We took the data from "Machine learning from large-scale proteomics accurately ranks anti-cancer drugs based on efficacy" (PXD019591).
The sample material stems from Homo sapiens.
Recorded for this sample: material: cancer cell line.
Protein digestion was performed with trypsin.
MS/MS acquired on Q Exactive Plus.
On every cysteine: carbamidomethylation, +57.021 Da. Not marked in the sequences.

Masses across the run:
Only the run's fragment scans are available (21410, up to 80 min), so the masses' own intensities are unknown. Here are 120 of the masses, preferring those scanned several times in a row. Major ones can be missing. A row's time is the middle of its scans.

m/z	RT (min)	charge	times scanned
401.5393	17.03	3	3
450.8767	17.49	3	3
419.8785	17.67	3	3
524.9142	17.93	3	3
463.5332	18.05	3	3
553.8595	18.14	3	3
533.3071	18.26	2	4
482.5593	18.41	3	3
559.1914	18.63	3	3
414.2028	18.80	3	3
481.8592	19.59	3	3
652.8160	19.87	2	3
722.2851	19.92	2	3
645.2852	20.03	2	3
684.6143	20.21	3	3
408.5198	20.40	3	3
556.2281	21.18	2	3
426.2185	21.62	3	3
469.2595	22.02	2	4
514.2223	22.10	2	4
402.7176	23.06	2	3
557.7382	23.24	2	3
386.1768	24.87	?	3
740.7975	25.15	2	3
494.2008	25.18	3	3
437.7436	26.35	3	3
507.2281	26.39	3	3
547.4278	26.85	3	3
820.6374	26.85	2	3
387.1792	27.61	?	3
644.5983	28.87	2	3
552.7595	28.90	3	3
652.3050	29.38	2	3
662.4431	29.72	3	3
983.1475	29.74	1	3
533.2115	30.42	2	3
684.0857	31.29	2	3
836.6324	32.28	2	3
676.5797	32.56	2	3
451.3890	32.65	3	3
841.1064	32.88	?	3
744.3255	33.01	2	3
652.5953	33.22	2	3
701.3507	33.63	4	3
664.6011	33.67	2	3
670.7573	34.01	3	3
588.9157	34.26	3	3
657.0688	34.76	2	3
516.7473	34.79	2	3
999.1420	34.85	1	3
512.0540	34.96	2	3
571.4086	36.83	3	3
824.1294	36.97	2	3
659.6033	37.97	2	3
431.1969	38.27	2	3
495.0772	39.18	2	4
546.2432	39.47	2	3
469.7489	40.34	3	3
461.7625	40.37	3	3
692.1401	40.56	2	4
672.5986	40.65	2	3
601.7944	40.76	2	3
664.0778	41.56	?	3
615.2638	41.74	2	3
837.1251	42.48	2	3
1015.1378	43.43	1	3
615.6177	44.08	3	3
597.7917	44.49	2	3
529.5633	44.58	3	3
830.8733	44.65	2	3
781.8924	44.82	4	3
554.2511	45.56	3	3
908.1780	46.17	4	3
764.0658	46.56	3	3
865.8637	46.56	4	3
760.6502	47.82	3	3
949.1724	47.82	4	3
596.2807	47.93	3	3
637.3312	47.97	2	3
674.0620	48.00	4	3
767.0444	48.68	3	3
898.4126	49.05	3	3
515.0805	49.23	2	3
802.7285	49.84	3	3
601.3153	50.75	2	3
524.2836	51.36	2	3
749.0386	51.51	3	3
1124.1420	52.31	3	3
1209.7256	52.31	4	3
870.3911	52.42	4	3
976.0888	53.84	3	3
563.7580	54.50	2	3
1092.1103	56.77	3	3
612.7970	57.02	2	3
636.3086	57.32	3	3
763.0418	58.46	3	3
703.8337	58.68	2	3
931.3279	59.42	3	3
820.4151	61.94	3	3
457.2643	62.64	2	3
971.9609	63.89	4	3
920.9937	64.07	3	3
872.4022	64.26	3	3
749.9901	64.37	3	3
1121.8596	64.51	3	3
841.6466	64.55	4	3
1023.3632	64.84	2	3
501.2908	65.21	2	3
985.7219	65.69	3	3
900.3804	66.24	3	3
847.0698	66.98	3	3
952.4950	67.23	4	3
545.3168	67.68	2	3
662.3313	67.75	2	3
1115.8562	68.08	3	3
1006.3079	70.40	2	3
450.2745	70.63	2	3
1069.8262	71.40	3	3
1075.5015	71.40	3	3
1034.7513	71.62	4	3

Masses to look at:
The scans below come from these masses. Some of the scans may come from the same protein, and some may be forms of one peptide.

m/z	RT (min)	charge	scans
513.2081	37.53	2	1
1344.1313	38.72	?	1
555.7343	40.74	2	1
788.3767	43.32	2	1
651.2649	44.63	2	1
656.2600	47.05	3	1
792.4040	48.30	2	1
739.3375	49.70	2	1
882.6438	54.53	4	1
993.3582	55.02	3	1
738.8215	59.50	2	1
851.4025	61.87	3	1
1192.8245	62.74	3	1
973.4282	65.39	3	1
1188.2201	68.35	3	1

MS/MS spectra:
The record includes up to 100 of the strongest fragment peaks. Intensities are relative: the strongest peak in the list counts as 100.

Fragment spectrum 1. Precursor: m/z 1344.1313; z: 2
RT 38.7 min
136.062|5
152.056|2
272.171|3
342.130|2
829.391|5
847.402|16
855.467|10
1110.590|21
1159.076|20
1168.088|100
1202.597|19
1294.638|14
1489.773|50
Putative peptide: S(ph)PSPPTQHTGQPPGQPSAPSQLSAPR (long shot, 35%); alternatively SPS(ph)PPTQHTGQPPGQPSAPSQLSAPR (long shot, 15%)
These differ only in where the modification sits.
Source protein: Rho GTPase-activating protein 17 (ARHGAP17, Q68EM7), if the peptide is right
Peak labels for the leading candidate: 272.171 y2, 855.467 y8, 1110.590 y11, 1294.638 b13-H3PO4, 1489.773 y15

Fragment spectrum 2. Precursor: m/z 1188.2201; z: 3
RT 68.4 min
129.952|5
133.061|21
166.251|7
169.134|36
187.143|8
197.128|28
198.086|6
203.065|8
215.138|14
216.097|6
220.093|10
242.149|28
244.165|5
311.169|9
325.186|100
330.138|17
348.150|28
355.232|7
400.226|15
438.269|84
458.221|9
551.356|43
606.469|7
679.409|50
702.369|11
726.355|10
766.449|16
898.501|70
Putative peptide: TLENPVLAS(ph)PPKEDEDGASEENYVPVQLLQSN (toss-up, 50%); alternatively TLENPVLASPPKEDEDGAS(ph)EENYVPVQLLQSN (long shot, 5%)
These differ only in where the modification sits.
Source protein: Transient receptor potential cation channel subfamily V member 2 (TRPV2, Q9Y5S1), if the peptide is right
Peak labels for the leading candidate: 133.061 y1, 187.143 a2, 197.128 b2-H2O, 198.086 internal GAS-H2O, 203.065 y2-NH3, 215.138 b2, 216.097 internal GAS, 220.093 y2, 311.169 internal NPV, 325.186 internal PVQ, 330.138 y3-H2O, 348.150 y3, 355.232 internal QLL, 438.269 internal PVQL, 458.221 b4, 551.356 internal PVQLL, 679.409 internal PVQLLQ, 702.369 y6, 898.501 y8

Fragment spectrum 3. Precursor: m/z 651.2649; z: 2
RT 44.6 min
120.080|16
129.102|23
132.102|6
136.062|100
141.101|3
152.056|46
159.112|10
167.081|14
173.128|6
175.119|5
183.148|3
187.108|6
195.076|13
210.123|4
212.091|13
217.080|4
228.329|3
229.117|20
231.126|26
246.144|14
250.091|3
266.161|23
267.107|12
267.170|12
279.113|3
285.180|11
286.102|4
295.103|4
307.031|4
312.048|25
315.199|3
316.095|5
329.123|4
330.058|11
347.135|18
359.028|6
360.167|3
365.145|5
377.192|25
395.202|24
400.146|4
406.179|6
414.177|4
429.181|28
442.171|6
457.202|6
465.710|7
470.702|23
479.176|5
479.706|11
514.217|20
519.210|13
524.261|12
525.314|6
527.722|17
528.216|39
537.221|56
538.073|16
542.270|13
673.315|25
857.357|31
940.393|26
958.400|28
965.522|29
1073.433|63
Putative peptide: KHEFMS(ph)DTNL (near certain, 98%)
Source protein: Dedicator of cytokinesis protein 2 (DOCK2, Q92608)
Peak labels: 120.080 F immonium, 132.102 y1, 229.117 y2-NH3, 246.144 y2, 266.161 b2, 377.192 b3-H2O, 395.202 b3, 414.177 internal HEF, 429.181 b7-H3PO4^2+, 479.706 b8-H3PO4^2+, 524.261 b4-H2O, 542.270 b4, 673.315 b5, 857.357 b7-H3PO4, 958.400 b8-H3PO4

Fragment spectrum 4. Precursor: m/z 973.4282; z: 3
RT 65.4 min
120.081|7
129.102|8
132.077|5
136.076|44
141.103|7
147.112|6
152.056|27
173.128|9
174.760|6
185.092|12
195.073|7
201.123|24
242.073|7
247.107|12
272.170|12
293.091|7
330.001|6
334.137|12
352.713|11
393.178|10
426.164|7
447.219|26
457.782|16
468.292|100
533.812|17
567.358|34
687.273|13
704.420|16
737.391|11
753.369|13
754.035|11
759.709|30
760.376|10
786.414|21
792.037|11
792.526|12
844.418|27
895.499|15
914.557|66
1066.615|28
Putative peptide: ISYT(ph)PPES(ph)PVPSYASST(ph)PLHVPVPR (long shot, 20%); alternatively ISYT(ph)PPES(ph)PVPSYAS(ph)STPLHVPVPR (long shot, 20%); alternatively ISYT(ph)PPES(ph)PVPSYASS(ph)TPLHVPVPR (long shot, 10%); alternatively ISYT(ph)PPES(ph)PVPSY(ph)ASSTPLHVPVPR (long shot, 10%)
These differ only in where the modification sits.
Source protein: Transcription factor ETV6 (ETV6, P41212), if the peptide is right
Peak labels for the leading candidate: 136.076 Y immonium, 173.128 a2, 185.092 internal PS, 201.123 b2, 272.170 y2, 352.713 y6^2+, 447.219 b4-H3PO4, 457.782 y8^2+, 468.292 y4, 567.358 y5, 687.273 internal PPES(ph)PV, 704.420 y6, 844.418 y15^2+, 914.557 y8

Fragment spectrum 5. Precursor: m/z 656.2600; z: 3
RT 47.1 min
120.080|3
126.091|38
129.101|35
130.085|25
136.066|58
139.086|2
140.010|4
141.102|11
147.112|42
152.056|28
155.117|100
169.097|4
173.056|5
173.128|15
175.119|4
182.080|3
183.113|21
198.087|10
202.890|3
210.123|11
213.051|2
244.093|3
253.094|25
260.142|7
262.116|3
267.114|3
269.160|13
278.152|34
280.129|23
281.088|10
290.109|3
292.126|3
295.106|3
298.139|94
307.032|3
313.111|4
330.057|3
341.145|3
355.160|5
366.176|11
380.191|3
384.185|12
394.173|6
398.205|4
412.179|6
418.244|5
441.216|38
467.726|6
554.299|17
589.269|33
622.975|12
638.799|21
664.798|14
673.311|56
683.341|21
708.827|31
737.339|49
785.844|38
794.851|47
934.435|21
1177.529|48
Putative peptide: S(ph)LDGAS(ph)VNENHEIYMK (near certain, 99%)
Source protein: Isoform 2 of Band 4.1-like protein 3 (EPB41L3, Q9Y2J2-2) (or a close relative)
Peak labels: 129.101 y1-H2O, 130.085 y1-NH3, 140.010 a1, 147.112 y1, 173.056 internal DG, 183.113 b2-H3PO4, 244.093 internal NE, 253.094 a2, 260.142 y2-H2O, 278.152 y2, 281.088 b2, 298.139 b3-H3PO4, 355.160 b4-H3PO4, 380.191 internal HEI, 441.216 y3, 467.726 y7^2+, 554.299 y4, 589.269 y9^2+, 638.799 y10^2+, 673.311 y11-H3PO4^2+, 683.341 y5, 708.827 y12-H3PO4^2+, 737.339 y13-H3PO4^2+, 794.851 y14-H3PO4^2+, 934.435 y7, 1177.529 y9

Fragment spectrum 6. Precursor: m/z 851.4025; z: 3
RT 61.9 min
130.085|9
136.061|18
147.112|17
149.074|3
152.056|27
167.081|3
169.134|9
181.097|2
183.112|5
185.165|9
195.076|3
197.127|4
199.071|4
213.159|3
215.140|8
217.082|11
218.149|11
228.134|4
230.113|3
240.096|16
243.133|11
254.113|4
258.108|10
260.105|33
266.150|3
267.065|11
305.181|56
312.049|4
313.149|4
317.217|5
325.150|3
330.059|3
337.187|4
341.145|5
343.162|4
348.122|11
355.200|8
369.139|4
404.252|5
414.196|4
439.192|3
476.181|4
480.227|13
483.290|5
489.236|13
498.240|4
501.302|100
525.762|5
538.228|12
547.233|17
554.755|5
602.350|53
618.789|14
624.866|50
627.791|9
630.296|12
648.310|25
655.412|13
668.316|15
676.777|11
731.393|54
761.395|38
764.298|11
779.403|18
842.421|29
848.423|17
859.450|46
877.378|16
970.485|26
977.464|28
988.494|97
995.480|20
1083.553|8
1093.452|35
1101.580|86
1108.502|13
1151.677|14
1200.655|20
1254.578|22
Putative peptide: SSVS(ph)HSVLSEMQVIEQETPVSAK (toss-up, 40%); alternatively SS(ph)VSHSVLSEMQVIEQETPVSAK (long shot, 25%); alternatively S(ph)SVSHSVLSEMQVIEQETPVSAK (long shot, 20%); alternatively SSVSHS(ph)VLSEMQVIEQETPVSAK (long shot, 10%)
These differ only in where the modification sits.
Source protein: ADP-ribosylation factor GTPase-activating protein 2 (ARFGAP2, Q8N6H7)
Peak labels for the leading candidate: 130.085 y1-NH3, 147.112 y1, 169.134 internal PV-CO, 185.165 internal VL-CO, 197.127 internal PV, 199.071 internal SE-H2O, 213.159 internal VL, 215.140 internal IE-CO, 217.082 internal SE, 218.149 y2, 228.134 internal QV, 230.113 internal EQ-CO, 240.096 internal EQ-H2O, 243.133 internal IE, 258.108 internal EQ, 260.105 internal MQ, 305.181 y3, 343.162 b4-H3PO4, 348.122 internal SEM, 404.252 y4, 439.192 b8^2+, 476.181 internal SEMQ, 483.290 y5-H2O, 498.240 b10-H3PO4^2+, 501.302 y5, 538.228 b10-H2O^2+, 547.233 b10^2+, 602.350 y6, 627.791 b12-H3PO4^2+, 676.777 b12^2+, 731.393 y7, 764.298 b7, 779.403 b8-H3PO4, 842.421 y8-NH3, 859.450 y8, 877.378 b8, 970.485 y9-H2O, 977.464 b18-H3PO4^2+, 988.494 y9, 995.480 b10-H3PO4, 1093.452 b10, 1101.580 y10, 1200.655 y11, 1254.578 b12-H3PO4

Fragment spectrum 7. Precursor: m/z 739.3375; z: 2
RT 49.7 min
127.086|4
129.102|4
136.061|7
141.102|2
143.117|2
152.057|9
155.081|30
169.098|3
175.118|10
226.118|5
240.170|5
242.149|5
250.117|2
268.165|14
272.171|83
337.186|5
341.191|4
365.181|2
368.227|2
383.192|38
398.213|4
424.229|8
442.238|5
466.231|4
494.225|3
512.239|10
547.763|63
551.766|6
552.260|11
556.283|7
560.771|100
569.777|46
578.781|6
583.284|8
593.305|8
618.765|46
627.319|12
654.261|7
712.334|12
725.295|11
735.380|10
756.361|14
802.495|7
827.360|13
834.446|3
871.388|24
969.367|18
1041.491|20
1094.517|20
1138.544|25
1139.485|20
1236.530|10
Putative peptide: AGIPGLDEANTS(ph)PR (near certain, 98%)
Source protein: Dedicator of cytokinesis protein 2 (DOCK2, Q92608)
Peak labels: 127.086 internal PG-CO, 155.081 internal PG, 175.118 y1, 242.149 b3, 268.165 internal GIP, 272.171 y2, 341.191 y3-H3PO4, 383.192 internal PGLD, 442.238 y4-H3PO4, 556.283 y5-H3PO4, 569.777 y11-H3PO4^2+, 618.765 y11^2+, 627.319 y6-H3PO4, 654.261 y5, 725.295 y6, 756.361 y7-H3PO4, 871.388 y8-H3PO4, 969.367 y8, 1041.491 y10-H3PO4, 1138.544 y11-H3PO4, 1139.485 y10, 1236.530 y11

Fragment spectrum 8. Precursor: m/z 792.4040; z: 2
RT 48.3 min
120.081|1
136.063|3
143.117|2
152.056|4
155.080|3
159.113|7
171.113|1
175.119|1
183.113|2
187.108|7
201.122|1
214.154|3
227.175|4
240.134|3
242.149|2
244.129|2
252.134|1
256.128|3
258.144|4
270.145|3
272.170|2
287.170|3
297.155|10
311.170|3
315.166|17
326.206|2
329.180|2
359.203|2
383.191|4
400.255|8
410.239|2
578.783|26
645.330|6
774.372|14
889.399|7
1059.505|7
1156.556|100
Putative peptide: SVAGIPGLDEANTSPR (near certain, 99%)
Source protein: Dedicator of cytokinesis protein 2 (DOCK2, Q92608)
Peak labels: 143.117 internal VA-CO, 155.080 internal PG, 159.113 a2, 171.113 internal VA, 175.119 y1, 187.108 b2, 240.134 b3-H2O, 242.149 internal AGI, 258.144 b3, 272.170 y2, 287.170 a4, 297.155 b4-H2O, 315.166 b4, 359.203 y3, 383.191 internal PGLD, 410.239 b5-H2O, 578.783 y11^2+, 645.330 y6, 774.372 y7, 889.399 y8, 1059.505 y10, 1156.556 y11

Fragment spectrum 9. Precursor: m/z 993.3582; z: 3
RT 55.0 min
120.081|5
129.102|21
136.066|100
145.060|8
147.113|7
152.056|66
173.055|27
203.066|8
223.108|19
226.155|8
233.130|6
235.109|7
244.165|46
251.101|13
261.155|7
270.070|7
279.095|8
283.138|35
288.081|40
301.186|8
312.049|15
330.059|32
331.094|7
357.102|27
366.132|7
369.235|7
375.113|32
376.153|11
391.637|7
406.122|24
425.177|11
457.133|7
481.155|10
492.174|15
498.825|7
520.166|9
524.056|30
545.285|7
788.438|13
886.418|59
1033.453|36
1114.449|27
Putative peptide: DGDSYDPYDFS(ph)DTEEEM(ox)PQVHT(ph)PK (toss-up, 45%); alternatively DGDSYDPYDFSDT(ph)EEEM(ox)PQVHT(ph)PK (long shot, 25%); alternatively DGDSYDPY(ph)DFSDTEEEM(ox)PQVHT(ph)PK (long shot, 20%)
These differ only in where the modification sits.
Source protein: DNA replication licensing factor MCM3 (MCM3, P25205)
Peak labels for the leading candidate: 120.081 F immonium, 129.102 y1-H2O, 145.060 a2, 147.113 y1, 173.055 b2, 203.066 internal DS, 223.108 internal SY-CO, 226.155 y2-H2O, 244.165 y2, 251.101 internal SY, 270.070 b3-H2O, 279.095 internal YD, 288.081 b3, 357.102 b4-H2O, 366.132 internal DSY, 375.113 b4, 425.177 y3, 481.155 internal DSYD, 520.166 b5-H2O, 788.438 y7-H3PO4, 886.418 y7, 1033.453 y8, 1114.449 y18-H3PO4^2+

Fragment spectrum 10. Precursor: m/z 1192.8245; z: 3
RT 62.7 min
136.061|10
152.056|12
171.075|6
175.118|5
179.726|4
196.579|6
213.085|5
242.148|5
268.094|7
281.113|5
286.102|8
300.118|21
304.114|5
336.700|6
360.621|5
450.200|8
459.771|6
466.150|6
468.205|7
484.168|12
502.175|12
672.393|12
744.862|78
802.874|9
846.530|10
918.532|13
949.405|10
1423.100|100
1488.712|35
Putative peptide: DSTESIPVSDEDS(ph)DAMVDDPNDEDFVPFRPR (long shot, 20%); alternatively DSTES(ph)IPVSDEDSDAMVDDPNDEDFVPFRPR (long shot, 15%); alternatively DSTESIPVS(ph)DEDSDAMVDDPNDEDFVPFRPR (long shot, 15%)
These differ only in where the modification sits.
Source protein: Zinc finger MYM-type protein 3 (ZMYM3, Q14202), if the peptide is right
Peak labels for the leading candidate: 175.118 y1, 213.085 internal DP, 286.102 b3-H2O, 304.114 b3, 336.700 y5^2+, 459.771 y7^2+, 502.175 b5-H2O, 672.393 y5, 744.862 y12^2+, 918.532 y7, 1488.712 y12

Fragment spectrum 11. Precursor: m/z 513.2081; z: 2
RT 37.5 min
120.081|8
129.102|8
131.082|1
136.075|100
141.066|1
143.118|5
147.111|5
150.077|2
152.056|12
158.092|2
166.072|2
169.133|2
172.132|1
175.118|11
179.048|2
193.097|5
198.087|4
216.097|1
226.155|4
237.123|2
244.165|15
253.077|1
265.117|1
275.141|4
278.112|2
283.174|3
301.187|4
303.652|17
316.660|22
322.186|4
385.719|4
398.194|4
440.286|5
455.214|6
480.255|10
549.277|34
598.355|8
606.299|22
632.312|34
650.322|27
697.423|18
Putative peptide: GGYTS(ph)GTFR (very likely, 95%)
Source protein: DNA replication licensing factor MCM3 (MCM3, P25205)
Peak labels: 120.081 F immonium, 136.075 Y immonium, 158.092 y1-NH3, 175.118 y1, 237.123 internal YT-CO, 265.117 internal YT, 275.141 y5-H3PO4^2+, 278.112 b3, 322.186 y2, 480.255 y4, 549.277 y5-H3PO4, 650.322 y6-H3PO4

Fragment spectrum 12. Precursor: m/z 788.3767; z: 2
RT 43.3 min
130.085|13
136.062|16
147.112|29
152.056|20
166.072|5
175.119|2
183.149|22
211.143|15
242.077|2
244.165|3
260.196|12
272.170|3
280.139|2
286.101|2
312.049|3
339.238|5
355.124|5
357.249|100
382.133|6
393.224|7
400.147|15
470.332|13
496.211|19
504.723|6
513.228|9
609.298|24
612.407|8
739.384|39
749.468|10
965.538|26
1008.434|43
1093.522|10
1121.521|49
Putative peptide: S(ph)DTNLSEHAAIPLK (likely, 80%); alternatively SDT(ph)NLSEHAAIPLK (long shot, 15%)
These differ only in where the modification sits.
Source protein: Dedicator of cytokinesis protein 2 (DOCK2, Q92608)
Peak labels for the leading candidate: 130.085 y1-NH3, 147.112 y1, 183.149 internal IP-CO, 211.143 internal IP, 260.196 y2, 280.139 internal HAA, 286.101 b3-H3PO4, 339.238 y3-H2O, 357.249 y3, 393.224 internal HAAI, 400.147 b4-H3PO4, 470.332 y4, 504.723 b10-H3PO4^2+, 513.228 b5-H3PO4, 612.407 y6, 739.384 precursor-H3PO4^2+, 749.468 y7, 965.538 y9, 1008.434 b10-H3PO4, 1121.521 b11-H3PO4

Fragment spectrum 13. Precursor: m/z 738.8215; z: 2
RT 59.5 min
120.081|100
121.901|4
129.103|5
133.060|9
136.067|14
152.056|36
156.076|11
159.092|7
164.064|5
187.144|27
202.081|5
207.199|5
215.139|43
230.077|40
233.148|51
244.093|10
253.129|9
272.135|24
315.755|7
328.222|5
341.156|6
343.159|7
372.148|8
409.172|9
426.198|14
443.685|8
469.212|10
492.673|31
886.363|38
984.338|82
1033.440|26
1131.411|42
Putative peptide: RDS(ph)QSSNEFLTI (toss-up, 60%); alternatively RDSQSS(ph)NEFLTI (long shot, 25%); alternatively RDSQS(ph)SNEFLTI (long shot, 15%)
These differ only in where the modification sits.
Source protein: BMP-2-inducible protein kinase (BMP2K, Q9NSY1)
Peak labels for the leading candidate: 120.081 F immonium, 202.081 internal SN, 215.139 y2-H2O, 233.148 y2, 244.093 internal NE, 272.135 b2, 328.222 y3-H2O, 341.156 b3-H3PO4, 443.685 b8-H3PO4^2+, 469.212 b4-H3PO4, 492.673 b8^2+, 886.363 b8-H3PO4, 984.338 b8, 1033.440 b9-H3PO4, 1131.411 b9

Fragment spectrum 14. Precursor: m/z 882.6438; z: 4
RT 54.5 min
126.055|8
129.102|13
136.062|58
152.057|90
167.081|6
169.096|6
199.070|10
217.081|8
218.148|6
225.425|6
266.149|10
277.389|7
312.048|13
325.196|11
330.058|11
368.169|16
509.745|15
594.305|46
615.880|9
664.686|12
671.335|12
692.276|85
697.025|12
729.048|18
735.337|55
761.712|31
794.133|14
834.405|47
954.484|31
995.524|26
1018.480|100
Putative peptide: TS(ph)RPGRWPWQCSLQS(ph)EPSGHICGCVLIAK (long shot, 15%); alternatively TS(ph)RPGRWPWQCSLQSEPS(ph)GHICGCVLIAK (long shot, 10%); alternatively T(ph)SRPGRWPWQCSLQS(ph)EPSGHICGCVLIAK (long shot, 10%); alternatively TS(ph)RPGRWPWQCS(ph)LQSEPSGHICGCVLIAK (long shot, 5%)
These differ only in where the modification sits.
Source protein: Atrial natriuretic peptide-converting enzyme (CORIN, Q9Y5Q5), if the peptide is right
Peak labels for the leading candidate: 129.102 y1-H2O, 218.148 y2, 368.169 b6^2+, 735.337 b6, 1018.480 b8

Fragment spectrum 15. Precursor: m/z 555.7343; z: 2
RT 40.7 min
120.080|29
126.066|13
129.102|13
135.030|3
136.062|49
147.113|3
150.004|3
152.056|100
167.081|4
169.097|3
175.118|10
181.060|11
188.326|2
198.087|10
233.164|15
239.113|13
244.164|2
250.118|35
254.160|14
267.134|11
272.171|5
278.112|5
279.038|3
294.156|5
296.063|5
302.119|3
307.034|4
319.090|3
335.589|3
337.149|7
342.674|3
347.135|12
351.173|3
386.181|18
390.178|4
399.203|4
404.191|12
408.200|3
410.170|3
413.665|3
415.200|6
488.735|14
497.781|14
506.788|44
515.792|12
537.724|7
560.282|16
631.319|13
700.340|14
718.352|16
Putative peptide: QS(ph)PSAGVHTF (near certain, 99%)
Source protein: WD and tetratricopeptide repeats protein 1 (WDTC1, Q8N5D0)
Peak labels: 120.080 F immonium, 198.087 b2-H3PO4, 267.134 y2, 279.038 b2-NH3, 294.156 internal GVH, 296.063 b2, 386.181 y3-H2O, 399.203 y8-H2O^2+, 404.191 y3, 413.665 b8-H2O^2+, 560.282 y5, 631.319 y6, 700.340 y7-H2O, 718.352 y7

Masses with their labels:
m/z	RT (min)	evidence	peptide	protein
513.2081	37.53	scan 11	GGYTS(ph)GTFR	MCM3
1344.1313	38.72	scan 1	S(ph)PSPPTQHTGQPPGQPSAPSQLSAPR (only a guess)	ARHGAP17, if the peptide is right
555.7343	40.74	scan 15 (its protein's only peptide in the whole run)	QS(ph)PSAGVHTF	WDTC1 (rests on one peptide)
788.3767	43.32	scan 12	S(ph)DTNLSEHAAIPLK (site uncertain)	DOCK2
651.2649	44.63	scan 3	KHEFMS(ph)DTNL	DOCK2
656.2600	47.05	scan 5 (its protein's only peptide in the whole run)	S(ph)LDGAS(ph)VNENHEIYMK	EPB41L3 (or a close relative) (rests on one peptide)
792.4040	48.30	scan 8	SVAGIPGLDEANTSPR	DOCK2
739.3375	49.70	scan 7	AGIPGLDEANTS(ph)PR	DOCK2
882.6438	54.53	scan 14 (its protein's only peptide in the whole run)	TS(ph)RPGRWPWQCSLQS(ph)EPSGHICGCVLIAK (only a guess)	CORIN, if the peptide is right (rests on one peptide)
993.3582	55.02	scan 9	DGDSYDPYDFS(ph)DTEEEM(ox)PQVHT(ph)PK (site uncertain)	MCM3
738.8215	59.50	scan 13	RDS(ph)QSSNEFLTI (site uncertain)	BMP2K
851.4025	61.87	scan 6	SSVS(ph)HSVLSEMQVIEQETPVSAK (site uncertain)	ARFGAP2
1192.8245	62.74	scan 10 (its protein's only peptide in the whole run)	DSTESIPVSDEDS(ph)DAMVDDPNDEDFVPFRPR (only a guess)	ZMYM3, if the peptide is right (rests on one peptide)
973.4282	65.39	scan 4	ISYT(ph)PPES(ph)PVPSYASST(ph)PLHVPVPR (only a guess)	ETV6, if the peptide is right
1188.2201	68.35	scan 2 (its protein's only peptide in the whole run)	TLENPVLAS(ph)PPKEDEDGASEENYVPVQLLQSN (uncertain)	TRPV2, if the peptide is right (rests on one peptide)

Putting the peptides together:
- Scans 3, 7, 8 and 12: 4 peptides of Dedicator of cytokinesis protein 2 (DOCK2, Q92608). These scans cover residues 1726-1744 and 1767-1782 of its 1830 residues.
- Scans 9 and 11: 2 peptides of DNA replication licensing factor MCM3 (MCM3, P25205). These scans cover residues 249-257 and 701-724 of its 808 residues.